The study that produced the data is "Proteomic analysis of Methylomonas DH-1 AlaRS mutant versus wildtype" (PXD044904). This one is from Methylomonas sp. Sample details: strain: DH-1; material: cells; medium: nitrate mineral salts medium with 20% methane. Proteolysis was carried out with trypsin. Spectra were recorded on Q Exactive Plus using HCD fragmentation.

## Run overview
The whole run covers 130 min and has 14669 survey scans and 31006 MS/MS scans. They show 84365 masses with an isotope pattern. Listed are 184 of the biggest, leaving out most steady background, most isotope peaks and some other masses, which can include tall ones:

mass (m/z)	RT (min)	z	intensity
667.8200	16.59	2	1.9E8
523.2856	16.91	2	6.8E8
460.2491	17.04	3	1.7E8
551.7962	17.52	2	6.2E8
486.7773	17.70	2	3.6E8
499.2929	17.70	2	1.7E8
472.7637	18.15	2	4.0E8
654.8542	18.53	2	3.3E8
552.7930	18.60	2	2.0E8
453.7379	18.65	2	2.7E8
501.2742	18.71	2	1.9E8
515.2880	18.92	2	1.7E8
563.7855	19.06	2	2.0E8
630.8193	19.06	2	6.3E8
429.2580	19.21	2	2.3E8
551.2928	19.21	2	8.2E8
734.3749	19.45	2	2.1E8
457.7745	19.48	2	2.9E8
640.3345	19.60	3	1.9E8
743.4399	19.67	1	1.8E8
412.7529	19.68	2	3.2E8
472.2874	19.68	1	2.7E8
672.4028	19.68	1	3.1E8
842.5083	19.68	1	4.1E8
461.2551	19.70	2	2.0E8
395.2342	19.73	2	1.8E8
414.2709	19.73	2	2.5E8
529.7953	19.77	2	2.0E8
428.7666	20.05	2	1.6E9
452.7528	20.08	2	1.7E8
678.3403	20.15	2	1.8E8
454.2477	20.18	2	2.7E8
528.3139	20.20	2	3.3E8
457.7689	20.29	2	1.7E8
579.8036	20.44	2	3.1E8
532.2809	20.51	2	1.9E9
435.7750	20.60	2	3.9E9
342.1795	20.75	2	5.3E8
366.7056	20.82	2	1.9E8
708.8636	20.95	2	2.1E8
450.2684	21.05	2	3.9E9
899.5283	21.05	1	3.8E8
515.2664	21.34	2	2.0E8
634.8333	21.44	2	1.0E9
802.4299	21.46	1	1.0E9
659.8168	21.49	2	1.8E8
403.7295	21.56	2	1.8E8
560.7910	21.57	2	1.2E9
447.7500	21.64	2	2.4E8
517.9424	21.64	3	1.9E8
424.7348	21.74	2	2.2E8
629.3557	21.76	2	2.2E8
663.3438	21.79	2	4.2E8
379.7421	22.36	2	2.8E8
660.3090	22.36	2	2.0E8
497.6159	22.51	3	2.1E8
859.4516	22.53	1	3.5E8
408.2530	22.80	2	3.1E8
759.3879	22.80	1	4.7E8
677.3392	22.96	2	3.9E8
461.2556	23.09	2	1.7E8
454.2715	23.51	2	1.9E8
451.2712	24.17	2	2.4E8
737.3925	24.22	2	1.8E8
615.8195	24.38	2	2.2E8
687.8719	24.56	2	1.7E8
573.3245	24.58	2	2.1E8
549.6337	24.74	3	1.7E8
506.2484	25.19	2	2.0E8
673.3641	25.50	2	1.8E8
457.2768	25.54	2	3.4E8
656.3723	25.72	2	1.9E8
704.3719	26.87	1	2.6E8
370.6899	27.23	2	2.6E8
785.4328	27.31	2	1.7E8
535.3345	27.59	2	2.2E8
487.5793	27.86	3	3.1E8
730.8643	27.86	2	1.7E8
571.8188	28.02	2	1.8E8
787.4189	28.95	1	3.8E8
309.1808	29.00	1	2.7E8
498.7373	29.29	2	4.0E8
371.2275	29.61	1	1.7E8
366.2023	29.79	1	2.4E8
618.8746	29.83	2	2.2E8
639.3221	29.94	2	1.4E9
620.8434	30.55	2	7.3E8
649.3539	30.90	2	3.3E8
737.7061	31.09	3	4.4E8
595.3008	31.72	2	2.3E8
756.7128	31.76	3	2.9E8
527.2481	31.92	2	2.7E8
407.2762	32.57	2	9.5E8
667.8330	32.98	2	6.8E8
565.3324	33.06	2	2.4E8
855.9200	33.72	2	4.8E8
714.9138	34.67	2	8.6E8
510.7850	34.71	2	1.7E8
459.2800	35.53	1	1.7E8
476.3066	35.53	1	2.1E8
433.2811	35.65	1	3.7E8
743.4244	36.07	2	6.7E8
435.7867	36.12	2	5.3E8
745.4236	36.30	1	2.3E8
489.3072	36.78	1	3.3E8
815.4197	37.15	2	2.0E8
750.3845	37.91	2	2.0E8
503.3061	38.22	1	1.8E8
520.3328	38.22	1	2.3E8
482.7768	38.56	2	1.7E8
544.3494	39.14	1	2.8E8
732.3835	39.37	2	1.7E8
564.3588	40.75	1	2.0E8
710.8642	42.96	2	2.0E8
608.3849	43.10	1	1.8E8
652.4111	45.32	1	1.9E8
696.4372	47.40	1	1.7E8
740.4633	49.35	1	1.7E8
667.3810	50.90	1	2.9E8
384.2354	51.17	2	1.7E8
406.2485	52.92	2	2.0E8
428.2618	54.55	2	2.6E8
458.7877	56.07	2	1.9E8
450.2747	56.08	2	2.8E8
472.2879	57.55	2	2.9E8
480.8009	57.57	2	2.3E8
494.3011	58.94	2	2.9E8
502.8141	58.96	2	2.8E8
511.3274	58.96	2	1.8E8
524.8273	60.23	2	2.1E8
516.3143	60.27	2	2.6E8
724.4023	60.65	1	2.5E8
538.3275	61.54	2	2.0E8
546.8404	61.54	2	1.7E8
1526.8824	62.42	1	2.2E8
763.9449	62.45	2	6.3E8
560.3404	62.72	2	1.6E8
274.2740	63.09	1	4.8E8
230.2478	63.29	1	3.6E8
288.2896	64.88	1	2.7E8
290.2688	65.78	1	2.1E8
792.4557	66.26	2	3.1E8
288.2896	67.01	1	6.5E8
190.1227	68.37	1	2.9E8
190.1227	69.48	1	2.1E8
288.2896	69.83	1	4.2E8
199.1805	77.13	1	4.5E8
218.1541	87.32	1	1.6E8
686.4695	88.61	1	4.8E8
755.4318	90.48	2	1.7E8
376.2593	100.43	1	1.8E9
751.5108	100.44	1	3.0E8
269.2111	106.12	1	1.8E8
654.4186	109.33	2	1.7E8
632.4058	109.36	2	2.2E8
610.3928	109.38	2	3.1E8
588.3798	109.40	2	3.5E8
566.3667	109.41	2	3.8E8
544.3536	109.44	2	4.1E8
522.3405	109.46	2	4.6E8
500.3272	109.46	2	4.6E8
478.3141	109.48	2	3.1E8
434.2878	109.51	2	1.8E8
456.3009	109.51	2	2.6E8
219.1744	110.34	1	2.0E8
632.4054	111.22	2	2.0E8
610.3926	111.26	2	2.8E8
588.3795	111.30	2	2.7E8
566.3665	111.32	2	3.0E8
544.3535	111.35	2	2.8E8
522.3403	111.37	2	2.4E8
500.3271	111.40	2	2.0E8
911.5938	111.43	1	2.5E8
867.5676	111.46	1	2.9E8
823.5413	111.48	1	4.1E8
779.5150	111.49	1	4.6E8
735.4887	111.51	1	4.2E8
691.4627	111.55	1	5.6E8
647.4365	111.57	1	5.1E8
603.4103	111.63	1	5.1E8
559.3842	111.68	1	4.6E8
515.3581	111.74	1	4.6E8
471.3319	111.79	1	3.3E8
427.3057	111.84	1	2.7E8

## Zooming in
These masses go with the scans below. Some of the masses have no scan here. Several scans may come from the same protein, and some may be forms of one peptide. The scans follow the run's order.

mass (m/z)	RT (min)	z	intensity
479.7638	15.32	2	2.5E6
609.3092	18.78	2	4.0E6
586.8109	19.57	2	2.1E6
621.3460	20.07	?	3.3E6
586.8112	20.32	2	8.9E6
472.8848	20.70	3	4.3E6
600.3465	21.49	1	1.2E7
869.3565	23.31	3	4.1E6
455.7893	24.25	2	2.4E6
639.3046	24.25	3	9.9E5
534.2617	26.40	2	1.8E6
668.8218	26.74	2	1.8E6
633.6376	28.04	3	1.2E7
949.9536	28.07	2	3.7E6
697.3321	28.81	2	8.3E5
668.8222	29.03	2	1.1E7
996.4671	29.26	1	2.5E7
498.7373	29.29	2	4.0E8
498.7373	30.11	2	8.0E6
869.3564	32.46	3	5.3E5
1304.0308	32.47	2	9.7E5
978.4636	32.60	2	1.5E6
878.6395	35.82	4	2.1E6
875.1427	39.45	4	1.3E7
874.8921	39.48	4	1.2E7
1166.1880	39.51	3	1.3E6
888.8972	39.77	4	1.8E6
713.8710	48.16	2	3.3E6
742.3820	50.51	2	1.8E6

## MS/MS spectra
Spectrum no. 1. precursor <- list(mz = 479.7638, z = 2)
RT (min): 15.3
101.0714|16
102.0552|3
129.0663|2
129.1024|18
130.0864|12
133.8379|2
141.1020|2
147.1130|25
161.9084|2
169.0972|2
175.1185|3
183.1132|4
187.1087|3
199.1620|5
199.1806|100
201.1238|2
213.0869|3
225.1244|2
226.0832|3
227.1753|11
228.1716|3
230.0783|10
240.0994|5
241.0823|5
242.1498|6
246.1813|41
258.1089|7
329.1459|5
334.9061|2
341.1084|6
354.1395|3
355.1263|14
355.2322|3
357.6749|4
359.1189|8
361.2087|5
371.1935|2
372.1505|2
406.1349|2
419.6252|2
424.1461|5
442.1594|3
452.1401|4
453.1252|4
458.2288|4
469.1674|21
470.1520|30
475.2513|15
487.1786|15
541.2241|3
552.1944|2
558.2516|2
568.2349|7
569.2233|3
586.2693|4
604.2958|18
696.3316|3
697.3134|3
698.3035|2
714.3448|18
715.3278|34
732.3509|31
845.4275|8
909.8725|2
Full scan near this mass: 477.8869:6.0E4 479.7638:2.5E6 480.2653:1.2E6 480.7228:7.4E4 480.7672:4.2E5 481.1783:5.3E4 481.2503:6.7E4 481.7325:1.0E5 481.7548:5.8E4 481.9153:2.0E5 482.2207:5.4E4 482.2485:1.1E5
Top candidate: LIQENDVK
Est. probability: 99%
Runners-up: none found
Fragment annotation: 147.1130: y1; 246.1813: y2; 361.2087: y3; 475.2513: y4; 604.2958: y5; 732.3509: y6; 227.1753: b2; 355.2322: b3; 129.1024: y1-H2O; 130.0864: y1-NH3; 228.1716: y2-H2O; 458.2288: y4-NH3; 714.3448: y6-H2O; 715.3278: y6-NH3; 357.6749: y6-H2O(2+); 199.1806: a2; 230.0783: ND internal; 240.0994: QE-H2O internal; 242.1498: IQ internal; 258.1089: QE internal; 329.1459: NDV internal; 341.1084: END-H2O internal; 354.1395: QEN-H2O internal; 359.1189: END internal; 371.1935: IQE internal; 372.1505: QEN internal; 487.1786: QEND internal; 101.0714: immonium Q; 102.0552: immonium E

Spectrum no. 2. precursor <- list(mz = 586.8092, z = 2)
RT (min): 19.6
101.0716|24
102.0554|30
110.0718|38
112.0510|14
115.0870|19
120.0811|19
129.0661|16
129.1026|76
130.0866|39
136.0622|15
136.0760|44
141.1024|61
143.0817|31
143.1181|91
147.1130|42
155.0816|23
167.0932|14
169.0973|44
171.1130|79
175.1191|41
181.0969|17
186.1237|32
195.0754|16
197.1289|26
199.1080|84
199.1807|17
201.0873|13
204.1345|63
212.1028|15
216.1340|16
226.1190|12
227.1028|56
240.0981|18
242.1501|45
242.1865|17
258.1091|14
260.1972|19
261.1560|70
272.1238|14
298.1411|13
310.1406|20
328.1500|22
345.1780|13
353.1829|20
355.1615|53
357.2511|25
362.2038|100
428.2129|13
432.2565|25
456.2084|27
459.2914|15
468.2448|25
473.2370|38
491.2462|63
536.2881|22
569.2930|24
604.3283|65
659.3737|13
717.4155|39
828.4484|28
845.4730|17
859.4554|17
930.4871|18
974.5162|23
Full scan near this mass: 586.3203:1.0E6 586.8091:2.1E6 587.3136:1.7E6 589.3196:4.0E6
Top candidate: none found

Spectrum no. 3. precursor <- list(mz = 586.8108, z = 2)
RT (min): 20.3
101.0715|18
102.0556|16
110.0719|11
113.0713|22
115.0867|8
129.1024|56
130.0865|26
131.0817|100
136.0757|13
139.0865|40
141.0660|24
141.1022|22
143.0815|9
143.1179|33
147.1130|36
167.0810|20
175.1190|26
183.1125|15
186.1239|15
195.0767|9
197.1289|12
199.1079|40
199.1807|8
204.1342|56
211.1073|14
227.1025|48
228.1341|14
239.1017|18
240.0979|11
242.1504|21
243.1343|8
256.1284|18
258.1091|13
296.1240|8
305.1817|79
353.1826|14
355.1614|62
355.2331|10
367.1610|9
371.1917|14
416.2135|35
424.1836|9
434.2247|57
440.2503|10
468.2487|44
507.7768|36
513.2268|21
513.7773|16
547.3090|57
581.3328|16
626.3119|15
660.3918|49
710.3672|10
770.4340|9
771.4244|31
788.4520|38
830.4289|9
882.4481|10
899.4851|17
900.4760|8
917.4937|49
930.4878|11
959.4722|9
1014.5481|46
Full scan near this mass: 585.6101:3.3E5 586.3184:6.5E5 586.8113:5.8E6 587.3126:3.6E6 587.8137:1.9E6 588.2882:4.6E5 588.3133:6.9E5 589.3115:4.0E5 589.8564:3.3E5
Top candidate: (cam)-TPEQLIETGK
Est. probability: 70%
Runners-up: none found
Fragment annotation: 147.1130: y1; 204.1342: y2; 305.1817: y3; 434.2247: y4; 547.3090: y5; 660.3918: y6; 788.4520: y7; 917.4937: y8; 1014.5481: y9; 507.7768: y9(2+); 256.1284: b2; 513.2268: b4; 626.3119: b5; 129.1024: y1-H2O; 130.0865: y1-NH3; 186.1239: y2-H2O; 416.2135: y4-H2O; 770.4340: y7-H2O; 771.4244: y7-NH3; 899.4851: y8-H2O; 367.1610: b3-H2O; 131.0817: a1; 228.1341: a2; 199.1079: PE-CO internal; 227.1025: PE internal; 240.0979: EQ-H2O internal; 242.1504: QL internal; 243.1343: IE internal; 258.1091: EQ internal; 353.1826: EQL-H2O internal; 355.1614: PEQ internal; 355.2331: QLI internal; 371.1917: EQL internal; 468.2487: PEQL internal; 581.3328: PEQLI internal; 710.3672: PEQLIE internal; 101.0715: immonium Q; 102.0556: immonium E

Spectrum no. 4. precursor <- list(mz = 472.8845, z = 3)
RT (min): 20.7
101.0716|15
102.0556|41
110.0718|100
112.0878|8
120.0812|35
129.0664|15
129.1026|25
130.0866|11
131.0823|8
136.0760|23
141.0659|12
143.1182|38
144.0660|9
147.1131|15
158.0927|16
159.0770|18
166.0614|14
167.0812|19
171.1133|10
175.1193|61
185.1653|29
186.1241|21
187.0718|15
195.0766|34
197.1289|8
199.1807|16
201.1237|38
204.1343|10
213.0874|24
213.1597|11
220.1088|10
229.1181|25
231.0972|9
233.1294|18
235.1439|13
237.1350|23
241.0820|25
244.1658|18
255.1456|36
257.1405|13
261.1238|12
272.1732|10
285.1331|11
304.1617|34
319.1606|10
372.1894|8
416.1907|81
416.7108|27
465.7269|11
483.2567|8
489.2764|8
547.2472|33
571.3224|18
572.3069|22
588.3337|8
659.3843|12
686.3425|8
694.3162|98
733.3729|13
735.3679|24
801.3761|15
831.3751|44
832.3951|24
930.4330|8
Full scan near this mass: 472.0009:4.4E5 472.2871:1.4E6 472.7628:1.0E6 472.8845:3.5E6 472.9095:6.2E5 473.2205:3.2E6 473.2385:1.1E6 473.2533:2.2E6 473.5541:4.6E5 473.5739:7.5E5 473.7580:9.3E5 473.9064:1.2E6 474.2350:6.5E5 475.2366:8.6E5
Top candidate: EEDLVHFNEER
Est. probability: 99%
Runners-up: none found
Fragment annotation: 175.1193: y1; 304.1617: y2; 547.2472: y4; 694.3162: y5; 831.3751: y6; 416.1907: y6(2+); 465.7269: y7(2+); 158.0927: y1-NH3; 241.0820: b2-H2O; 102.0556: a1; 231.0972: a2; 185.1653: LV-CO internal; 201.1237: DL-CO internal; 213.1597: LV internal; 229.1181: DL internal; 237.1350: VH internal; 257.1405: HF-CO internal; 285.1331: HF internal; 110.0718: immonium H; 112.0878: immonium R-NH3; 120.0812: immonium F

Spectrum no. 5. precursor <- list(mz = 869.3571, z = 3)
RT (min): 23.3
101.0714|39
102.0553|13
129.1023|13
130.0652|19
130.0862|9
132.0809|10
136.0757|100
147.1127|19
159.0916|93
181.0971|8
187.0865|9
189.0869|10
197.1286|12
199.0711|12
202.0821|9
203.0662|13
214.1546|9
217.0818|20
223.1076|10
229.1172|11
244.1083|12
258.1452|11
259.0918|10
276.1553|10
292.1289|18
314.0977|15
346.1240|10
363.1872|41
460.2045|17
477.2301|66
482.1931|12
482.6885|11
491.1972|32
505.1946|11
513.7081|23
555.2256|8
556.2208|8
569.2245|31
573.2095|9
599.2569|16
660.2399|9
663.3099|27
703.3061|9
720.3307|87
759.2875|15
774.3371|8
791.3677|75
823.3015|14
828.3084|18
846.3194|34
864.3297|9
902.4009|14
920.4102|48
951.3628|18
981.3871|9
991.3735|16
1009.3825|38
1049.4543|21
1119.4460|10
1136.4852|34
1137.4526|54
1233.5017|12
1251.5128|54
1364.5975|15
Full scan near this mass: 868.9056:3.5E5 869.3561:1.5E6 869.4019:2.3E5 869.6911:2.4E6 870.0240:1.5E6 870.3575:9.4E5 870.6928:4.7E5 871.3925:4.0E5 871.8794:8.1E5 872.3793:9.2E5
Top candidate: WNTGMGGC(cam)SYQIDSEEAGWNSEK
Est. probability: 99%
Runners-up: none found
Fragment annotation: 147.1127: y1; 276.1553: y2; 363.1872: y3; 477.2301: y4; 663.3099: y5; 720.3307: y6; 791.3677: y7; 920.4102: y8; 1049.4543: y9; 1136.4852: y10; 1251.5128: y11; 1364.5975: y12; 129.1023: y1-H2O; 130.0862: y1-NH3; 258.1452: y2-H2O; 460.2045: y4-NH3; 703.3061: y6-NH3; 774.3371: y7-NH3; 902.4009: y8-H2O; 1233.5017: y11-H2O; 573.2095: b5-NH3; 189.0869: SE-CO internal; 199.0711: SE-H2O internal; 202.0821: NS internal; 203.0662: DS internal; 217.0818: SE internal; 229.1172: ID internal; 244.1083: GW internal; 259.0918: EE internal; 292.1289: YQ internal; 346.1240: SEE internal; 101.0714: immonium Q; 102.0553: immonium E; 136.0757: immonium Y; 159.0916: immonium W

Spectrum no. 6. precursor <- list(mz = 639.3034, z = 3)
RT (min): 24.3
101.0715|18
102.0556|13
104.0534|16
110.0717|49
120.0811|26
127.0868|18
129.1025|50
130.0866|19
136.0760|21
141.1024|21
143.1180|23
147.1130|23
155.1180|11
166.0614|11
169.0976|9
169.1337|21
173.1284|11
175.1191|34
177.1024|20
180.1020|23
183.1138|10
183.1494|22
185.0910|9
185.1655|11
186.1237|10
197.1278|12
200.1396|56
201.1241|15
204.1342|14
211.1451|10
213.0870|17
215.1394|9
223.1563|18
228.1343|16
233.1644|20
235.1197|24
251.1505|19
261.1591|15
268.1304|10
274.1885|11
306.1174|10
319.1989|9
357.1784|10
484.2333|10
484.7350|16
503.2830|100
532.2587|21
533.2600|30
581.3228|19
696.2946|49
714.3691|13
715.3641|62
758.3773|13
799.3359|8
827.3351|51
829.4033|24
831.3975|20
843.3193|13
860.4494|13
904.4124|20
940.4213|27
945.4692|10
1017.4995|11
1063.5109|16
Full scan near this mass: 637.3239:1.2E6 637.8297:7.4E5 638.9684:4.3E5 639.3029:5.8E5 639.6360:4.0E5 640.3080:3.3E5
Top candidate: HINESDMILM(ox)PDPSTAK with an M+1 precursor
Est. probability: 99%
Runners-up: none found
Fragment annotation: 147.1130: y1; 319.1989: y3; 503.2830: y5; 715.3641: y7; 251.1505: b2; 696.2946: b6; 827.3351: b7; 940.4213: b8; 129.1025: y1-H2O; 130.0866: y1-NH3; 200.1396: y2-H2O; 201.1241: y2-NH3; 223.1563: a2; 799.3359: a7; 357.1784: INE internal; 102.0556: immonium E; 104.0534: immonium M; 110.0717: immonium H

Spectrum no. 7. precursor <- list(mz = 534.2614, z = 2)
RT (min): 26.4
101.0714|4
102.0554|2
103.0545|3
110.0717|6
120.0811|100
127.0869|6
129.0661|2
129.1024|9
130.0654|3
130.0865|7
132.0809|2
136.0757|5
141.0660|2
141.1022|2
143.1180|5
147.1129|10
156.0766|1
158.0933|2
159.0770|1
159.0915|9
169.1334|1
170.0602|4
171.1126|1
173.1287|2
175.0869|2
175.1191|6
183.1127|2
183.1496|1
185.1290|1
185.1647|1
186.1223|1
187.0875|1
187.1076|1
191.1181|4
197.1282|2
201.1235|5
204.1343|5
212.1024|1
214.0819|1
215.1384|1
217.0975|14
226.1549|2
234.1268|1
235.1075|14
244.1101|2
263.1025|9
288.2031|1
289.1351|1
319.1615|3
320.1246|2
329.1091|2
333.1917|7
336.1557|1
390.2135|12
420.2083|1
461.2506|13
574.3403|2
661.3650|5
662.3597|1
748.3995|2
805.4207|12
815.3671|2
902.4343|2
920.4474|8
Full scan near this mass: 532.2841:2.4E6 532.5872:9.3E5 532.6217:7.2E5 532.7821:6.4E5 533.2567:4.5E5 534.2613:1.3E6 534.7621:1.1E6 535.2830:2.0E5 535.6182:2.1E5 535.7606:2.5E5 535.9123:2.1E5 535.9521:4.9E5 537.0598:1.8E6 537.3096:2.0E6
Top candidate: FDGSSIAGWK
Est. probability: 99%
Runners-up: none found
Fragment annotation: 147.1129: y1; 333.1917: y2; 390.2135: y3; 461.2506: y4; 574.3403: y5; 661.3650: y6; 748.3995: y7; 805.4207: y8; 920.4474: y9; 263.1025: b2; 320.1246: b3; 129.1024: y1-H2O; 130.0865: y1-NH3; 902.4343: y9-H2O; 235.1075: a2; 101.0714: AG-CO internal; 129.0661: AG internal; 173.1287: SI-CO internal; 183.1127: SI-H2O internal; 185.1290: IA internal; 201.1235: SI internal; 244.1101: GW internal; 120.0811: immonium F; 159.0915: immonium W

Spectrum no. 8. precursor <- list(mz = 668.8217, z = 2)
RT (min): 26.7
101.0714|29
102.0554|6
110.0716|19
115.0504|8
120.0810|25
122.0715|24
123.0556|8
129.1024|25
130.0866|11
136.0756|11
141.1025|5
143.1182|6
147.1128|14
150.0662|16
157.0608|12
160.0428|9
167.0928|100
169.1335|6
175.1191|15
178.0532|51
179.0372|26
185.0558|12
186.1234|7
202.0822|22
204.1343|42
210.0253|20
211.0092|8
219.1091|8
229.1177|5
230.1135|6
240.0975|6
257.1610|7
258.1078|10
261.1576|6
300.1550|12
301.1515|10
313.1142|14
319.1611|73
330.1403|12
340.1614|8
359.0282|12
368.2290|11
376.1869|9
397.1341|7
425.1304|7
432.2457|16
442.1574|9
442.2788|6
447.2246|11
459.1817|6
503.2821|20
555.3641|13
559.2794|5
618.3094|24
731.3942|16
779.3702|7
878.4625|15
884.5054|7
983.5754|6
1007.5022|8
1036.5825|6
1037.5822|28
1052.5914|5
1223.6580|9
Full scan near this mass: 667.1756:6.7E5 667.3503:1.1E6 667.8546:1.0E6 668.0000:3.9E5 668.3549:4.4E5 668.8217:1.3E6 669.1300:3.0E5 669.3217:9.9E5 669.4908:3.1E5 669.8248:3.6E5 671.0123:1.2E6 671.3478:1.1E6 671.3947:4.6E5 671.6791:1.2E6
Top candidate: SNQEFLDAIDGK
Est. probability: 99%
Runners-up: none found
Fragment annotation: 147.1128: y1; 204.1343: y2; 319.1611: y3; 432.2457: y4; 503.2821: y5; 618.3094: y6; 731.3942: y7; 878.4625: y8; 1007.5022: y9; 202.0822: b2; 330.1403: b3; 459.1817: b4; 129.1024: y1-H2O; 130.0866: y1-NH3; 186.1234: y2-H2O; 301.1515: y3-H2O; 559.2794: y10-H2O(2+); 185.0558: b2-NH3; 313.1142: b3-NH3; 442.1574: b4-NH3; 300.1550: LDA internal; 376.1869: FLD internal; 447.2246: FLDA internal; 101.0714: immonium Q; 102.0554: immonium E; 120.0810: immonium F

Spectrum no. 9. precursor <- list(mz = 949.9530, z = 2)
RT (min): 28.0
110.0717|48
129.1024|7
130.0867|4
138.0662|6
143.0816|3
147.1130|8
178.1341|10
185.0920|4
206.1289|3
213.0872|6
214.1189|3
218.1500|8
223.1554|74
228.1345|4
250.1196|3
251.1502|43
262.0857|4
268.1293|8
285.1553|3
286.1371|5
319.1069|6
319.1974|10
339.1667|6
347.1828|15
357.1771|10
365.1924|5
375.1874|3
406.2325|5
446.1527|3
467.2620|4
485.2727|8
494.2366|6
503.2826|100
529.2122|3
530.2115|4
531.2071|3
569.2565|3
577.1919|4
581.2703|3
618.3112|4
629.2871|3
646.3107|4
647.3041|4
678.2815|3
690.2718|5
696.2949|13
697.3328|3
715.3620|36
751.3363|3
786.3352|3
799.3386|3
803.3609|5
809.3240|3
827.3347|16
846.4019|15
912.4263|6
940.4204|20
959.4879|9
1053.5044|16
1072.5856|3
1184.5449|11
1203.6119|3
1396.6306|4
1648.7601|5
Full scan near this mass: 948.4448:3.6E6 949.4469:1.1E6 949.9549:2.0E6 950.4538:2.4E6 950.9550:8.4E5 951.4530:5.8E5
Top candidate: HINESDMILMPDPSTAK
Est. probability: 99%
Runners-up: none found
Fragment annotation: 147.1130: y1; 218.1500: y2; 319.1974: y3; 406.2325: y4; 503.2826: y5; 618.3112: y6; 715.3620: y7; 846.4019: y8; 959.4879: y9; 1203.6119: y11; 1648.7601: y15; 251.1502: b2; 365.1924: b3; 494.2366: b4; 581.2703: b5; 696.2949: b6; 827.3347: b7; 940.4204: b8; 1053.5044: b9; 1184.5449: b10; 1396.6306: b12; 129.1024: y1-H2O; 130.0867: y1-NH3; 485.2727: y5-H2O; 347.1828: b3-H2O; 678.2815: b6-H2O; 809.3240: b7-H2O; 223.1554: a2; 799.3386: a7; 912.4263: a8; 185.0920: PS internal; 213.0872: PD internal; 228.1345: IN internal; 339.1667: INE-H2O internal; 357.1771: INE internal; 446.1527: NESD internal; 569.2565: PDPSTA internal; 110.0717: immonium H

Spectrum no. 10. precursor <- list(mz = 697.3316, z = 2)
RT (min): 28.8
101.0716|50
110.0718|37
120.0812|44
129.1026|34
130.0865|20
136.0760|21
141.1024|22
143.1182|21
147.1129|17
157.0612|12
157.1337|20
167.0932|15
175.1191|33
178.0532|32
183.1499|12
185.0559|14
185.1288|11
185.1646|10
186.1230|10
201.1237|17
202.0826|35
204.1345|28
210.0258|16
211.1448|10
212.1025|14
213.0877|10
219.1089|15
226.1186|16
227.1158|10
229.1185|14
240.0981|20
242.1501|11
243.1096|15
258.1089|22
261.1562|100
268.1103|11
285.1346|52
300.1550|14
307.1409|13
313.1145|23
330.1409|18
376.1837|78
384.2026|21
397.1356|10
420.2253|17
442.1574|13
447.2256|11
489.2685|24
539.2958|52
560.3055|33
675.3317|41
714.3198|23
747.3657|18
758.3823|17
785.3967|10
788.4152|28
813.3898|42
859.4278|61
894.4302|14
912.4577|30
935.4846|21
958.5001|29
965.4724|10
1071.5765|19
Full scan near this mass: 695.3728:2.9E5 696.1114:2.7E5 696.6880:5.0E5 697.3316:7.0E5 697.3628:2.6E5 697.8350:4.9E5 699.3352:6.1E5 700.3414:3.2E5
Relative to scan 8, this peptide measures about 57.02 Da heavier. The peaks in common include that scan's b2, b3, y1 and y2. Moved by the same mass: scan 8's y3 to 376.1837, y4 to 489.2685, y5 to 560.3055, y6 to 675.3317, y7 to 788.4152.
Top candidate: SNQEFLDAID(cam)GK
Est. probability: 75%
Runners-up: none found
Fragment annotation: 147.1129: y1; 204.1345: y2; 376.1837: y3; 489.2685: y4; 560.3055: y5; 675.3317: y6; 788.4152: y7; 935.4846: y8; 202.0826: b2; 330.1409: b3; 129.1026: y1-H2O; 130.0865: y1-NH3; 186.1230: y2-H2O; 185.0559: b2-NH3; 313.1145: b3-NH3; 442.1574: b4-NH3; 300.1550: LDA internal; 447.2256: FLDA internal; 101.0716: immonium Q; 120.0812: immonium F

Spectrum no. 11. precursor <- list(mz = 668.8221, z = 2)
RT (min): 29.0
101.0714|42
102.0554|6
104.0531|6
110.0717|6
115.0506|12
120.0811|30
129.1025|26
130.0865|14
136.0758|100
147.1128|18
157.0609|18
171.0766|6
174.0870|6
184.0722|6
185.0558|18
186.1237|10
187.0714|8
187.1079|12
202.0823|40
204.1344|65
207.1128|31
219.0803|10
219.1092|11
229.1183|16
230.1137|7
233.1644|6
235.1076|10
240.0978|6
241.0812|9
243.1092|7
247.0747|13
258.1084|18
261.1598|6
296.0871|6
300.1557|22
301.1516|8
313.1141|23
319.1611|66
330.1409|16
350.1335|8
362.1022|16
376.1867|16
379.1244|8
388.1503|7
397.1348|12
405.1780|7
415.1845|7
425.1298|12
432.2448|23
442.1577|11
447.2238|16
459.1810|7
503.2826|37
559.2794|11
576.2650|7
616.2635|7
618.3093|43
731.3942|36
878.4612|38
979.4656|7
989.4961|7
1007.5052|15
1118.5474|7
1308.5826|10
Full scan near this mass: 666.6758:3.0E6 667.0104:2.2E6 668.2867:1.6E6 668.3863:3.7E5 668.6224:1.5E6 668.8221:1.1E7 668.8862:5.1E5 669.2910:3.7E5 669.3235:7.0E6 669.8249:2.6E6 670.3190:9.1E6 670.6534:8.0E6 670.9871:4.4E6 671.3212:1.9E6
Same precursor as scan 8, but 2 min later. The peaks in common include that scan's y2, y3, y4, y5, y6, y7, y8 and y9.
Top candidate: SNQEFLDAIDGK
Est. probability: 99%
Runners-up: none found
Fragment annotation: 147.1128: y1; 204.1344: y2; 319.1611: y3; 432.2448: y4; 503.2826: y5; 618.3093: y6; 731.3942: y7; 878.4612: y8; 1007.5052: y9; 202.0823: b2; 330.1409: b3; 459.1810: b4; 129.1025: y1-H2O; 130.0865: y1-NH3; 186.1237: y2-H2O; 187.1079: y2-NH3; 301.1516: y3-H2O; 989.4961: y9-H2O; 559.2794: y10-H2O(2+); 184.0722: b2-H2O; 185.0558: b2-NH3; 313.1141: b3-NH3; 442.1577: b4-NH3; 174.0870: a2; 187.0714: DA internal; 229.1183: LD internal; 230.1137: QE-CO internal; 233.1644: FL-CO internal; 240.0978: QE-H2O internal; 243.1092: NQ internal; 258.1084: QE internal; 261.1598: FL internal; 300.1557: LDA internal; 376.1867: FLD internal; 405.1780: QEF internal; 415.1845: DAID internal; 447.2238: FLDA internal; 101.0714: immonium Q; 102.0554: immonium E; 120.0811: immonium F

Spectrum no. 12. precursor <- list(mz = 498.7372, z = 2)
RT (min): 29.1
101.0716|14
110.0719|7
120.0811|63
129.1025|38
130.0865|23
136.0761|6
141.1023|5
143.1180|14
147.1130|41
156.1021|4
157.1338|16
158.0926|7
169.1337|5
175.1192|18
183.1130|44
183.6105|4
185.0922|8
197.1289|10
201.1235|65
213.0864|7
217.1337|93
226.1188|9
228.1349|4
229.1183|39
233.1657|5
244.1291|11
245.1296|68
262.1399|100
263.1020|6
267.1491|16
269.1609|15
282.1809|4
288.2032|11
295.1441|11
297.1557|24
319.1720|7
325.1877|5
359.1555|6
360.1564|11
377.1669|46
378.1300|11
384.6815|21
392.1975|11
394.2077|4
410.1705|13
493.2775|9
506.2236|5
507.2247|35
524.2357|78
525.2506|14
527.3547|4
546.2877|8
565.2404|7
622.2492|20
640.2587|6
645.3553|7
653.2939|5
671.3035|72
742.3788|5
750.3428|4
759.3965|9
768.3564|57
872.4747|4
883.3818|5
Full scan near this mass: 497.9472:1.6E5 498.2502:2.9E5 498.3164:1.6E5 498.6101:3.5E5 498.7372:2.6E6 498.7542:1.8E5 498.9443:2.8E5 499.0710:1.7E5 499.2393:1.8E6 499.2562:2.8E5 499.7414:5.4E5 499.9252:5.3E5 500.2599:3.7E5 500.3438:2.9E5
Top candidate: IDPFFDDK
Est. probability: 99%
Runners-up: none found
Fragment annotation: 147.1130: y1; 262.1399: y2; 377.1669: y3; 524.2357: y4; 671.3035: y5; 768.3564: y6; 384.6815: y6(2+); 883.3818: y7; 229.1183: b2; 129.1025: y1-H2O; 130.0865: y1-NH3; 244.1291: y2-H2O; 359.1555: y3-H2O; 506.2236: y4-H2O; 653.2939: y5-H2O; 750.3428: y6-H2O; 201.1235: a2; 185.0922: DP-CO internal; 213.0864: DP internal; 217.1337: PF-CO internal; 245.1296: PF internal; 263.1020: FD internal; 267.1491: FF-CO internal; 295.1441: FF internal; 360.1564: DPF internal; 378.1300: FDD internal; 392.1975: PFF internal; 410.1705: FFD internal; 507.2247: DPFF internal; 622.2492: PFFDD internal; 120.0811: immonium F

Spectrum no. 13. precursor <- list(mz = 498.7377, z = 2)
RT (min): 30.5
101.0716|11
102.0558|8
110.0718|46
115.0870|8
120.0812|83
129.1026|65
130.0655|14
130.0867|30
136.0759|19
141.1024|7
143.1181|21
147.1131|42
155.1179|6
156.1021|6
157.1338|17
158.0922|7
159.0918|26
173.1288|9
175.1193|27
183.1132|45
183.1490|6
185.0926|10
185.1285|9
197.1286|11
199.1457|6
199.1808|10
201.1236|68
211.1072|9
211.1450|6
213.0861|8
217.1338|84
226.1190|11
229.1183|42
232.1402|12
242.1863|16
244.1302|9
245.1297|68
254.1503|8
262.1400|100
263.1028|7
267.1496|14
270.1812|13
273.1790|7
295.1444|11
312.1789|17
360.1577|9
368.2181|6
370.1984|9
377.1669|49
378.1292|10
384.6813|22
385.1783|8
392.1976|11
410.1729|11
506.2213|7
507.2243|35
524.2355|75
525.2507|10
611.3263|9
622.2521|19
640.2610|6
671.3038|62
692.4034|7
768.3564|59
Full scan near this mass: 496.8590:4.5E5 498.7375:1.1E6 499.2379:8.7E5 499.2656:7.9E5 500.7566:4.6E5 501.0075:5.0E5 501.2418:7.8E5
Same precursor as scan 12. The peaks in common include that scan's b2, y1, y2, y3, y4, y5, y6 and y6(2+).
Top candidate: IDPFFDDK
Est. probability: 99%
Runners-up: none found
Fragment annotation: 147.1131: y1; 262.1400: y2; 377.1669: y3; 524.2355: y4; 671.3038: y5; 768.3564: y6; 384.6813: y6(2+); 229.1183: b2; 129.1026: y1-H2O; 130.0867: y1-NH3; 244.1302: y2-H2O; 506.2213: y4-H2O; 211.1072: b2-H2O; 201.1236: a2; 185.0926: DP-CO internal; 213.0861: DP internal; 217.1338: PF-CO internal; 245.1297: PF internal; 263.1028: FD internal; 267.1496: FF-CO internal; 295.1444: FF internal; 360.1577: DPF internal; 378.1292: FDD internal; 392.1976: PFF internal; 410.1729: FFD internal; 507.2243: DPFF internal; 622.2521: PFFDD internal; 120.0812: immonium F

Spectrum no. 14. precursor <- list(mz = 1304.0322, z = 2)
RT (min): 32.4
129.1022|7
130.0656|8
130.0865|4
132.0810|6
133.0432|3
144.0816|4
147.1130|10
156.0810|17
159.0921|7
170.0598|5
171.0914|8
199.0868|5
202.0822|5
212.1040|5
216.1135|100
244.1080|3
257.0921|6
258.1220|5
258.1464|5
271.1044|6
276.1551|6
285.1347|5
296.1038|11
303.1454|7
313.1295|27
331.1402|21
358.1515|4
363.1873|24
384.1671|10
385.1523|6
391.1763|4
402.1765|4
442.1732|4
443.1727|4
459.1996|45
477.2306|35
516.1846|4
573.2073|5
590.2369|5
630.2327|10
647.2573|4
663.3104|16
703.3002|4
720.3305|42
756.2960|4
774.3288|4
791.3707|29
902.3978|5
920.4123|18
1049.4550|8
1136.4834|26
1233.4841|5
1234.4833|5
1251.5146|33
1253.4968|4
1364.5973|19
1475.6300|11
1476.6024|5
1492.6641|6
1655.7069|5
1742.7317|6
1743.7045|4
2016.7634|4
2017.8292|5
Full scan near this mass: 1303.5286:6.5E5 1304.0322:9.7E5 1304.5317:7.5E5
Top candidate: WNTGMGGC(cam)SYQIDSEEAGWNSEK with an M+1 precursor
Est. probability: 99%
Runners-up: none found
Fragment annotation: 147.1130: y1; 276.1551: y2; 363.1873: y3; 477.2306: y4; 663.3104: y5; 720.3305: y6; 791.3707: y7; 920.4123: y8; 1049.4550: y9; 1136.4834: y10; 1251.5146: y11; 1364.5973: y12; 1492.6641: y13; 1655.7069: y14; 402.1765: b3; 459.1996: b4; 590.2369: b5; 647.2573: b6; 129.1022: y1-H2O; 130.0865: y1-NH3; 258.1464: y2-H2O; 703.3002: y6-NH3; 902.3978: y8-H2O; 1234.4833: y11-NH3; 1475.6300: y13-NH3; 384.1671: b3-H2O; 385.1523: b3-NH3; 442.1732: b4-NH3; 573.2073: b5-NH3; 630.2327: b6-NH3; 202.0822: NS internal; 216.1135: GW-CO internal; 244.1080: GW internal; 358.1515: GWN internal; 133.0432: immonium C(cam); 159.0921: immonium W

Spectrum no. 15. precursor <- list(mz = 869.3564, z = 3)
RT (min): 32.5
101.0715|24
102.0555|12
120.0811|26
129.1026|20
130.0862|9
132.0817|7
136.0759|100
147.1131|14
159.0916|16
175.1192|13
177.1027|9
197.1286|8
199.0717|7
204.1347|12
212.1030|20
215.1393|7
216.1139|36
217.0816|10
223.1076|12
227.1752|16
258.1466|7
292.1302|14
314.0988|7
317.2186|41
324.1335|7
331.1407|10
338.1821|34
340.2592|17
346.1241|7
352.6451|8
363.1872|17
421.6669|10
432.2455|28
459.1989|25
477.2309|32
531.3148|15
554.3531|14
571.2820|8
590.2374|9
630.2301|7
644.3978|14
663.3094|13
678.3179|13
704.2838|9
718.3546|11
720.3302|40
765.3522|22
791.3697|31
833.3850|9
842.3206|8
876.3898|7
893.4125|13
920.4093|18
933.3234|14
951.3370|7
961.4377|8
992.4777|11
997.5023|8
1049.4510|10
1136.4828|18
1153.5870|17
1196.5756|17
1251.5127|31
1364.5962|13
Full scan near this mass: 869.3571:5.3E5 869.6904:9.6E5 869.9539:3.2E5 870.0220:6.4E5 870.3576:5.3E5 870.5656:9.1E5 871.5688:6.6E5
Same precursor as scan 5, but 9 min later. Shared peaks include that scan's y5, y6, y7, y8, y9, y10, y11 and y12.
Top candidate: WNTGMGGC(cam)SYQIDSEEAGWNSEK
Est. probability: 99%
Runners-up: none found
Fragment annotation: 147.1131: y1; 363.1872: y3; 477.2309: y4; 663.3094: y5; 720.3302: y6; 791.3697: y7; 920.4093: y8; 1049.4510: y9; 1136.4828: y10; 1251.5127: y11; 1364.5962: y12; 459.1989: b4; 590.2374: b5; 704.2838: b7; 951.3370: b9; 129.1026: y1-H2O; 130.0862: y1-NH3; 258.1466: y2-H2O; 630.2301: b6-NH3; 199.0717: SE-H2O internal; 217.0816: SE internal; 292.1302: YQ internal; 346.1241: SEE internal; 101.0715: immonium Q; 102.0555: immonium E; 136.0759: immonium Y; 159.0916: immonium W

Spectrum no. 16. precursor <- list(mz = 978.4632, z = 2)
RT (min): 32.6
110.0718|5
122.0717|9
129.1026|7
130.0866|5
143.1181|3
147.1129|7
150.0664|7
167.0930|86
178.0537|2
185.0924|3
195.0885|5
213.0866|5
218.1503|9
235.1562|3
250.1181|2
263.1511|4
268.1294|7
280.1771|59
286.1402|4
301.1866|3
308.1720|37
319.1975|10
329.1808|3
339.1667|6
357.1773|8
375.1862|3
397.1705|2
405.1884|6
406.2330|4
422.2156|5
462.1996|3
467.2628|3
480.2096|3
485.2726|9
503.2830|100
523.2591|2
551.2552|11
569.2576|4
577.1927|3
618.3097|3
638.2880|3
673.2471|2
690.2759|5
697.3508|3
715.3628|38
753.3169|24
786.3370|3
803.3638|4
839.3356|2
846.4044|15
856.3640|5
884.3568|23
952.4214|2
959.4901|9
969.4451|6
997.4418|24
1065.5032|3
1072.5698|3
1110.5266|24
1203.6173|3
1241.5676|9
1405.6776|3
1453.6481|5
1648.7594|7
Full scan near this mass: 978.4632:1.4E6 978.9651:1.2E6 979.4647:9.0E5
Relative to scan 9, the neutral mass is about 57.02 Da heavier. Shared peaks include that scan's y4, y5, y6, y7, y8, y9, y11 and y15. Shifted by that mass: that scan's b2 to 308.1720, b3 to 422.2156, b4 to 551.2552, b5 to 638.2880, b6 to 753.3169.
Top candidate: (cam)-HINESDMILMPDPSTAK
Est. probability: 55%
Runners-up: H(cam)INESDMILMPDPSTAK (35%)
Same sequence; the site is what is uncertain.
Fragment annotation (first sequence): 147.1129: y1; 218.1503: y2; 319.1975: y3; 406.2330: y4; 503.2830: y5; 618.3097: y6; 715.3628: y7; 846.4044: y8; 959.4901: y9; 1072.5698: y10; 1203.6173: y11; 1405.6776: y13; 1648.7594: y15; 195.0885: b1; 308.1720: b2; 422.2156: b3; 551.2552: b4; 638.2880: b5; 753.3169: b6; 884.3568: b7; 997.4418: b8; 1110.5266: b9; 1241.5676: b10; 1453.6481: b12; 129.1026: y1-H2O; 130.0866: y1-NH3; 301.1866: y3-H2O; 485.2726: y5-H2O; 697.3508: y7-H2O; 405.1884: b3-NH3; 167.0930: a1; 280.1771: a2; 523.2591: a4; 856.3640: a7; 969.4451: a8; 185.0924: PS internal; 213.0866: PD internal; 268.1294: PST-H2O internal; 286.1402: PST internal; 339.1667: INE-H2O internal; 357.1773: INE internal; 397.1705: PDPS internal; 569.2576: PDPSTA internal; 110.0718: immonium H

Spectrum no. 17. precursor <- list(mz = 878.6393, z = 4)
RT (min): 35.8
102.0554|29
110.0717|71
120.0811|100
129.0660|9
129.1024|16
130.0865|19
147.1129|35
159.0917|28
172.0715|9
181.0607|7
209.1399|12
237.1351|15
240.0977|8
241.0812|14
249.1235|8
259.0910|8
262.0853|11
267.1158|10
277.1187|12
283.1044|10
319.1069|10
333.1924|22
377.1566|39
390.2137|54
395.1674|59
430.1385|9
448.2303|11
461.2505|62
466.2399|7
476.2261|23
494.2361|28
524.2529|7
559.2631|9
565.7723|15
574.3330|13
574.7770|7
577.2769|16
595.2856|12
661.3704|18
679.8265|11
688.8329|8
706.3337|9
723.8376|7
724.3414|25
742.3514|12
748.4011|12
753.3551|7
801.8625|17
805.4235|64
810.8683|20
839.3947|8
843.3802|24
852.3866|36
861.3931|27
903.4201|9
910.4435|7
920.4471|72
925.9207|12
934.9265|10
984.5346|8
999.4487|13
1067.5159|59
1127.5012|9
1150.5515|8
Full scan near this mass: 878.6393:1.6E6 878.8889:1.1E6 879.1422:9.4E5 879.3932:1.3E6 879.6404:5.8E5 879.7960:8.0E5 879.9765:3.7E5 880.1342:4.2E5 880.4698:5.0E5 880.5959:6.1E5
Relative to scan 7, the neutral mass is about 2444.02 Da heavier. Recurring here: that scan's y2, y3, y4, y5, y6, y7, y8 and y9.
Top candidate: EQHVTFPAHTIDEDTFEEGNM(ox)FDGSSIAGWK
Est. probability: 99%
Runners-up: none found
Fragment annotation: 147.1129: y1; 333.1924: y2; 390.2137: y3; 461.2505: y4; 574.3330: y5; 661.3704: y6; 748.4011: y7; 805.4235: y8; 920.4471: y9; 1067.5159: y10; 395.1674: b3; 494.2361: b4; 595.2856: b5; 742.3514: b6; 910.4435: b8; 524.2529: b9(2+); 574.7770: b10(2+); 688.8329: b12(2+); 753.3551: b13(2+); 810.8683: b14(2+); 861.3931: b15(2+); 934.9265: b16(2+); 999.4487: b17(2+); 129.1024: y1-H2O; 130.0865: y1-NH3; 903.4201: y9-NH3; 1150.5515: y11-CH4SO; 240.0977: b2-H2O; 241.0812: b2-NH3; 377.1566: b3-H2O; 476.2261: b4-H2O; 577.2769: b5-H2O; 724.3414: b6-H2O; 565.7723: b10-H2O(2+); 679.8265: b12-H2O(2+); 801.8625: b14-H2O(2+); 852.3866: b15-H2O(2+); 925.9207: b16-H2O(2+); 102.0554: a1; 466.2399: a4; 129.0660: AG internal; 172.0715: GN internal; 209.1399: HV-CO internal; 237.1351: HV internal; 249.1235: TF internal; 259.0910: EE internal; 262.0853: NM(ox) internal; 277.1187: FE internal; 319.1069: GNM(ox) internal; 110.0717: immonium H; 120.0811: immonium F; 159.0917: immonium W

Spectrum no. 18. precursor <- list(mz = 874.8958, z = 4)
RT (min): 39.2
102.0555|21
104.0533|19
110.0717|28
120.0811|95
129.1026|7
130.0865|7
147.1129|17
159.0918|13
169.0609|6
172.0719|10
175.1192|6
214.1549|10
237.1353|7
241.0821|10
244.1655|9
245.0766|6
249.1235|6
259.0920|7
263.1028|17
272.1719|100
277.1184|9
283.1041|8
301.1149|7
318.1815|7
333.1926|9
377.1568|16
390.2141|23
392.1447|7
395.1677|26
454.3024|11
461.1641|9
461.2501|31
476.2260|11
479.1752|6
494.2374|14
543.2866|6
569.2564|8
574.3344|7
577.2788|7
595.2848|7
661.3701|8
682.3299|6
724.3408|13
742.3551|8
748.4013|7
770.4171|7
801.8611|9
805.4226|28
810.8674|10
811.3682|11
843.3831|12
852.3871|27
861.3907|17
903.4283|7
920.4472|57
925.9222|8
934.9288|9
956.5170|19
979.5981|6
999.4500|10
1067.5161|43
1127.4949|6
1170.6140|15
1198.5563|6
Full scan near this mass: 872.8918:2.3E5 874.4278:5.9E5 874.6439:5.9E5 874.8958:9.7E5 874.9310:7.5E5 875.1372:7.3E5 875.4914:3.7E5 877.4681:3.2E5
Top candidate: EQHVTFPAHTIDEDTFEEGNMFDGSSIAGWK with an M+1 precursor
Est. probability: 98%
Runners-up: none found
Fragment annotation: 147.1129: y1; 333.1926: y2; 390.2141: y3; 461.2501: y4; 574.3344: y5; 661.3701: y6; 748.4013: y7; 805.4226: y8; 920.4472: y9; 1067.5161: y10; 1198.5563: y11; 395.1677: b3; 494.2374: b4; 595.2848: b5; 742.3551: b6; 810.8674: b14(2+); 861.3907: b15(2+); 934.9288: b16(2+); 999.4500: b17(2+); 129.1026: y1-H2O; 130.0865: y1-NH3; 903.4283: y9-NH3; 241.0821: b2-NH3; 377.1568: b3-H2O; 476.2260: b4-H2O; 577.2788: b5-H2O; 724.3408: b6-H2O; 801.8611: b14-H2O(2+); 852.3871: b15-H2O(2+); 925.9222: b16-H2O(2+); 102.0555: a1; 172.0719: GN internal; 237.1353: HV internal; 245.0766: DE internal; 249.1235: TF internal; 259.0920: EE internal; 263.1028: FD internal; 277.1184: FE internal; 283.1041: EGN-H2O internal; 301.1149: EGN internal; 104.0533: immonium M; 110.0717: immonium H; 120.0811: immonium F; 159.0918: immonium W; 811.3682: b14(2+) M+1

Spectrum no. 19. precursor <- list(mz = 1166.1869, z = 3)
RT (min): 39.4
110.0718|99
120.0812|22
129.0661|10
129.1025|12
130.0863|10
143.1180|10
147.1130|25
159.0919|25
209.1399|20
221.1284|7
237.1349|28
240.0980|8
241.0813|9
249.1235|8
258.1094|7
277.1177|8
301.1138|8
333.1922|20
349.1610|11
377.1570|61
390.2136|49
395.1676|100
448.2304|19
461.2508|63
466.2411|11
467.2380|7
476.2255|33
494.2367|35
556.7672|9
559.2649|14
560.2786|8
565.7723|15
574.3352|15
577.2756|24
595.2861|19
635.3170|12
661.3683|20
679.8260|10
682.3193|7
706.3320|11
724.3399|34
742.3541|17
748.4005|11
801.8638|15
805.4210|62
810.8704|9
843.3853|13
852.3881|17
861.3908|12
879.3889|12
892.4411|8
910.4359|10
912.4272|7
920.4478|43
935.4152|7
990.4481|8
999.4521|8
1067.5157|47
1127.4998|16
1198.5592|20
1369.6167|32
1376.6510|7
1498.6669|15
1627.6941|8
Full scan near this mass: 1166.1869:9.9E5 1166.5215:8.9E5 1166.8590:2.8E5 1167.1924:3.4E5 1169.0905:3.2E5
Top candidate: EQHVTFPAHTIDEDTFEEGNMFDGSSIAGWK with an M+1 precursor
Est. probability: 99%
Runners-up: none found
Fragment annotation: 147.1130: y1; 333.1922: y2; 390.2136: y3; 461.2508: y4; 574.3352: y5; 661.3683: y6; 748.4005: y7; 805.4210: y8; 920.4478: y9; 1067.5157: y10; 1198.5592: y11; 1369.6167: y13; 1498.6669: y14; 1627.6941: y15; 258.1094: b2; 395.1676: b3; 494.2367: b4; 595.2861: b5; 742.3541: b6; 910.4359: b8; 1376.6510: b12; 810.8704: b14(2+); 861.3908: b15(2+); 999.4521: b17(2+); 129.1025: y1-H2O; 130.0863: y1-NH3; 240.0980: b2-H2O; 241.0813: b2-NH3; 377.1570: b3-H2O; 476.2255: b4-H2O; 577.2756: b5-H2O; 724.3399: b6-H2O; 892.4411: b8-H2O; 565.7723: b10-H2O(2+); 679.8260: b12-H2O(2+); 801.8638: b14-H2O(2+); 852.3881: b15-H2O(2+); 990.4481: b17-H2O(2+); 466.2411: a4; 129.0661: AG internal; 209.1399: HV-CO internal; 221.1284: TF-CO internal; 237.1349: HV internal; 249.1235: TF internal; 277.1177: FE internal; 301.1138: EGN internal; 635.3170: PAHTID internal; 110.0718: immonium H; 120.0812: immonium F; 159.0919: immonium W

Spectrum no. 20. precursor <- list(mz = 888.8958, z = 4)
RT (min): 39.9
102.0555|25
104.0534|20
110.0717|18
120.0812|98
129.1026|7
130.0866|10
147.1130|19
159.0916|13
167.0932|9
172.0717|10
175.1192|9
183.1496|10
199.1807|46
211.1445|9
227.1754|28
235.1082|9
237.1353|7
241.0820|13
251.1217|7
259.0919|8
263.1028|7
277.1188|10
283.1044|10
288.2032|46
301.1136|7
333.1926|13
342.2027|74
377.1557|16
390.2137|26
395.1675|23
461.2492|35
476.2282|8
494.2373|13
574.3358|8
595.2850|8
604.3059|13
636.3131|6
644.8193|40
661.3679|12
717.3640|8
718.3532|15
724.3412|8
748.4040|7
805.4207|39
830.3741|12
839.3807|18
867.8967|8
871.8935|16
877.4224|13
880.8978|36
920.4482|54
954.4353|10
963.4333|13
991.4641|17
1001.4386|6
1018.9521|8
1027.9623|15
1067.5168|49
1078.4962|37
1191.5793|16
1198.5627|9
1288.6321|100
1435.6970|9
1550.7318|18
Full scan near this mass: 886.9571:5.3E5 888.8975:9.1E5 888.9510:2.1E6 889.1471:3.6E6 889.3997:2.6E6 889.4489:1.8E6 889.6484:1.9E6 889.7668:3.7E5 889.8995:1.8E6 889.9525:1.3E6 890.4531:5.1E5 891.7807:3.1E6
Top candidate: EQHVTFPAH(cam)TIDEDTFEEGNMFDGSSIAGWK
Est. probability: 40%
Runners-up: EQHVTFPAHTIDE(cam)DTFEEGNMFDGSSIAGWK (10%); EQHVTFPAHTID(cam)EDTFEEGNMFDGSSIAGWK (10%); EQHVTFPAHTIDED(cam)TFEEGNMFDGSSIAGWK (10%)
Same sequence; the site is what is uncertain.
Fragment annotation (first sequence): 147.1130: y1; 333.1926: y2; 390.2137: y3; 461.2492: y4; 574.3358: y5; 661.3679: y6; 748.4040: y7; 805.4207: y8; 920.4482: y9; 1067.5168: y10; 1198.5627: y11; 395.1675: b3; 494.2373: b4; 595.2850: b5; 839.3807: b14(2+); 963.4333: b16(2+); 1027.9623: b17(2+); 129.1026: y1-H2O; 130.0866: y1-NH3; 241.0820: b2-NH3; 377.1557: b3-H2O; 476.2282: b4-H2O; 724.3412: b6-H2O; 830.3741: b14-H2O(2+); 880.8978: b15-H2O(2+); 954.4353: b16-H2O(2+); 1018.9521: b17-H2O(2+); 102.0555: a1; 172.0717: GN internal; 235.1082: FD-CO internal; 237.1353: HV internal; 259.0919: EE internal; 263.1028: FD internal; 277.1188: FE internal; 283.1044: EGN-H2O internal; 301.1136: EGN internal; 104.0534: immonium M; 110.0717: immonium H; 120.0812: immonium F; 159.0916: immonium W

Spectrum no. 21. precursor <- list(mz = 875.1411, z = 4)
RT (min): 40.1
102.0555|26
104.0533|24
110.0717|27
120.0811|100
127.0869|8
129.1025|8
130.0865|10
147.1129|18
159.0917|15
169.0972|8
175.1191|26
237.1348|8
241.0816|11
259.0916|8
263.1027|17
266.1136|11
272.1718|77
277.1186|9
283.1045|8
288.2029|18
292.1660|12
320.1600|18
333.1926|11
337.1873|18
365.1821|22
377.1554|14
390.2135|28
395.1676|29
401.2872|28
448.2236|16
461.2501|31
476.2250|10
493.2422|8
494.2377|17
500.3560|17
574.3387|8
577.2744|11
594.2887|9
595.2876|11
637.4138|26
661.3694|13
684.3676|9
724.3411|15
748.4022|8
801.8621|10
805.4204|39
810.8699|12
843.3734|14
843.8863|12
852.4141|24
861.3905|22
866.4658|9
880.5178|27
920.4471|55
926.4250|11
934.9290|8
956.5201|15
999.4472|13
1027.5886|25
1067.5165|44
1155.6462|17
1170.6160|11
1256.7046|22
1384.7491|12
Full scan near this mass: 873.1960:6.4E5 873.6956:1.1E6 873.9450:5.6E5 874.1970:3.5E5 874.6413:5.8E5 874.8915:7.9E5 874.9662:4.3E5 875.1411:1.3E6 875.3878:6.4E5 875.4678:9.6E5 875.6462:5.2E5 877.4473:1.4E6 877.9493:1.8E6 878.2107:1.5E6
Top candidate: EQHVTFPAHTIDEDTFEEGNMFDGSSIAGWK with an M+2 precursor
Est. probability: 90%
Runners-up: EQHVTFPAHTIDEDTFEEGN(deam)MFDGSSIAGWK with an M+1 precursor (5%)
The 1 Da shift has two readings: isotope or deamidation.
Fragment annotation (first sequence): 147.1129: y1; 333.1926: y2; 390.2135: y3; 461.2501: y4; 574.3387: y5; 661.3694: y6; 748.4022: y7; 805.4204: y8; 920.4471: y9; 1067.5165: y10; 395.1676: b3; 494.2377: b4; 595.2876: b5; 810.8699: b14(2+); 861.3905: b15(2+); 934.9290: b16(2+); 999.4472: b17(2+); 129.1025: y1-H2O; 130.0865: y1-NH3; 241.0816: b2-NH3; 377.1554: b3-H2O; 476.2250: b4-H2O; 577.2744: b5-H2O; 724.3411: b6-H2O; 801.8621: b14-H2O(2+); 102.0555: a1; 169.0972: PA internal; 237.1348: HV internal; 259.0916: EE internal; 263.1027: FD internal; 277.1186: FE internal; 104.0533: immonium M; 110.0717: immonium H; 120.0811: immonium F; 159.0917: immonium W

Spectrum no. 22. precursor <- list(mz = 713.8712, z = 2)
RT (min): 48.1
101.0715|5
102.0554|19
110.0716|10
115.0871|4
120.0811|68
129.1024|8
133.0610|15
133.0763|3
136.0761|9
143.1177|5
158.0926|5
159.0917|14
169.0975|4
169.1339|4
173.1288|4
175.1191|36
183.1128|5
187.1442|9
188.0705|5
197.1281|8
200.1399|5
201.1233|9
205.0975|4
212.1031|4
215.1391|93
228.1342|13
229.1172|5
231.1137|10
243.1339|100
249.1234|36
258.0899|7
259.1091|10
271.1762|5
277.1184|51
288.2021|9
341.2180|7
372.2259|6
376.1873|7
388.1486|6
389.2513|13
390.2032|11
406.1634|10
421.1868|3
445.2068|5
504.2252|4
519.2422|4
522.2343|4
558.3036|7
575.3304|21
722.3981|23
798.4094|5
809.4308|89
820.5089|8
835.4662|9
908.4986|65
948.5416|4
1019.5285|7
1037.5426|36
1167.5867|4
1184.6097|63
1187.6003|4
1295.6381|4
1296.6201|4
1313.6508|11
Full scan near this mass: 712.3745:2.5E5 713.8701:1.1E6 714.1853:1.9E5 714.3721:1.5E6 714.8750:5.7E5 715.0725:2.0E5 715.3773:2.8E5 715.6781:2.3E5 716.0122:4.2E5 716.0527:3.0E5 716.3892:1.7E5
Top candidate: IEFEVSFWTLR
Est. probability: 99%
Runners-up: none found
Fragment annotation: 175.1191: y1; 288.2021: y2; 389.2513: y3; 575.3304: y4; 722.3981: y5; 809.4308: y6; 908.4986: y7; 1037.5426: y8; 1184.6097: y9; 1313.6508: y10; 243.1339: b2; 390.2032: b3; 519.2422: b4; 158.0926: y1-NH3; 271.1762: y2-NH3; 372.2259: y3-NH3; 558.3036: y4-NH3; 1019.5285: y8-H2O; 1167.5867: y9-NH3; 1295.6381: y10-H2O; 1296.6201: y10-NH3; 215.1391: a2; 201.1233: EV-CO internal; 229.1172: EV internal; 249.1234: EF-CO internal; 259.1091: EF-H2O internal; 277.1184: EF internal; 376.1873: FEV internal; 388.1486: EFE-H2O internal; 406.1634: EFE internal; 421.1868: SFW internal; 522.2343: SFWT internal; 102.0554: immonium E; 120.0811: immonium F; 159.0917: immonium W

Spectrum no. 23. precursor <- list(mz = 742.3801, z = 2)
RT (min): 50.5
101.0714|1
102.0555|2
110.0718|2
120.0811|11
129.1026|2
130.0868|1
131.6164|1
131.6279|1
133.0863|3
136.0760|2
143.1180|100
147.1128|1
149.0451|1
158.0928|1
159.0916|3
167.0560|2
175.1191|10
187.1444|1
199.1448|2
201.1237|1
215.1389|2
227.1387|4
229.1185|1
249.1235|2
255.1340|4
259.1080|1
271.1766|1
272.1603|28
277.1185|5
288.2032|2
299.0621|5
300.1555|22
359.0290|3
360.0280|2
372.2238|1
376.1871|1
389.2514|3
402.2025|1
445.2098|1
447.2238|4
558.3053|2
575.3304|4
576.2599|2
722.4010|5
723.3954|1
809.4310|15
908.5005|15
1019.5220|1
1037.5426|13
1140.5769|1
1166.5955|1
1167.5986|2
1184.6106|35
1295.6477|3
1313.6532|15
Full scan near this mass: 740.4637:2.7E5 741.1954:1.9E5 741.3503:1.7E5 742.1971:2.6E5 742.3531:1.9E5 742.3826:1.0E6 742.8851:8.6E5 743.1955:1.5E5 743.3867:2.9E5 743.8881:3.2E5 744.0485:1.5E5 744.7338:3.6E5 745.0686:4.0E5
Relative to scan 22, the neutral mass is about 57.02 Da heavier. Recurring here: that scan's y3, y4, y5, y6, y7, y8, y9 and y10. Moved by the same mass: that scan's b2 to 300.1555, b3 to 447.2238.
Top candidate: (cam)-IEFEVSFWTLR
Est. probability: 70%
Runners-up: none found
Fragment annotation: 175.1191: y1; 288.2032: y2; 389.2514: y3; 575.3304: y4; 722.4010: y5; 809.4310: y6; 908.5005: y7; 1037.5426: y8; 1184.6106: y9; 1313.6532: y10; 300.1555: b2; 447.2238: b3; 158.0928: y1-NH3; 271.1766: y2-NH3; 372.2238: y3-NH3; 558.3053: y4-NH3; 1019.5220: y8-H2O; 1166.5955: y9-H2O; 1295.6477: y10-H2O; 143.1180: a1; 272.1603: a2; 187.1444: TL-CO internal; 201.1237: EV-CO internal; 215.1389: TL internal; 229.1185: EV internal; 249.1235: EF-CO internal; 259.1080: EF-H2O internal; 277.1185: EF internal; 376.1871: FEV internal; 102.0555: immonium E; 120.0811: immonium F; 159.0916: immonium W; 1167.5986: y9-H2O M+1

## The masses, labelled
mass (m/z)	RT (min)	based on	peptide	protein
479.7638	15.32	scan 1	LIQENDVK	glnA
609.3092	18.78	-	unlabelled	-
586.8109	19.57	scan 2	unlabelled	-
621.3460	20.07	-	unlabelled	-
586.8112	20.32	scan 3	(cam)-TPEQLIETGK (uncertain)	Uncharacterized protein (A0A291II15), if the peptide is right
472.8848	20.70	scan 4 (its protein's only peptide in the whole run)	EEDLVHFNEER	YcxB-like C-terminal domain-containing protein (A0A177M063) (rests on one peptide)
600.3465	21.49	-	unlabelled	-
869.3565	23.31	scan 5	WNTGMGGC(cam)SYQIDSEEAGWNSEK	a variant or close relative of glnA
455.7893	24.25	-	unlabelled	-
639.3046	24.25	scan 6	HINESDMILM(ox)PDPSTAK with an M+1 precursor	glnA
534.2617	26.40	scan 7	FDGSSIAGWK	glnA
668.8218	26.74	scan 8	SNQEFLDAIDGK	Uncharacterized protein (A0A291II15)
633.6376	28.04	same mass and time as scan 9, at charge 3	HINESDMILMPDPSTAK	glnA
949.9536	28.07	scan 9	HINESDMILMPDPSTAK	glnA
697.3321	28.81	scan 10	SNQEFLDAID(cam)GK (uncertain)	Uncharacterized protein (A0A291II15), if the peptide is right
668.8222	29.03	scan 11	SNQEFLDAIDGK	Uncharacterized protein (A0A291II15)
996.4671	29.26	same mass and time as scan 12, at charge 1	IDPFFDDK	glnA
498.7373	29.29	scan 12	IDPFFDDK	glnA
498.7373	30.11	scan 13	IDPFFDDK	glnA
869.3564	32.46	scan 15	WNTGMGGC(cam)SYQIDSEEAGWNSEK	a variant or close relative of glnA
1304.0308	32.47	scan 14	WNTGMGGC(cam)SYQIDSEEAGWNSEK with an M+1 precursor	a variant or close relative of glnA
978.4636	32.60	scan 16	(cam)-HINESDMILMPDPSTAK (site uncertain)	glnA
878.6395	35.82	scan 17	EQHVTFPAHTIDEDTFEEGNM(ox)FDGSSIAGWK	glnA
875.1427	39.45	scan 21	EQHVTFPAHTIDEDTFEEGNMFDGSSIAGWK with an M+2 precursor	glnA
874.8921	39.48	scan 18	EQHVTFPAHTIDEDTFEEGNMFDGSSIAGWK with an M+1 precursor	glnA
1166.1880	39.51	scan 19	EQHVTFPAHTIDEDTFEEGNMFDGSSIAGWK with an M+1 precursor	glnA
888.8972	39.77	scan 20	EQHVTFPAH(cam)TIDEDTFEEGNMFDGSSIAGWK (only a guess)	glnA, if the peptide is right
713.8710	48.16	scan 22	IEFEVSFWTLR	Uncharacterized protein (A0A291II15)
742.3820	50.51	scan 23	(cam)-IEFEVSFWTLR (uncertain)	Uncharacterized protein (A0A291II15), if the peptide is right

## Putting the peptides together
- Scans 1, 5, 6, 7, 9, 12, 13, 14, 15, 16, 17, 18, 19 and 21: 6 peptides of Glutamine synthetase (glnA, A0A291ILR8, Methylomonas koyamae) or of its close relatives. Scan 20 may belong here too.
- Scans 8, 11 and 22: 2 peptides of Uncharacterized protein (A1356_15680, A0A291II15, Methylomonas koyamae). These scans cover residues 50-60 and 65-76 of its 144 residues. Scans 3, 10 and 23 may belong here too.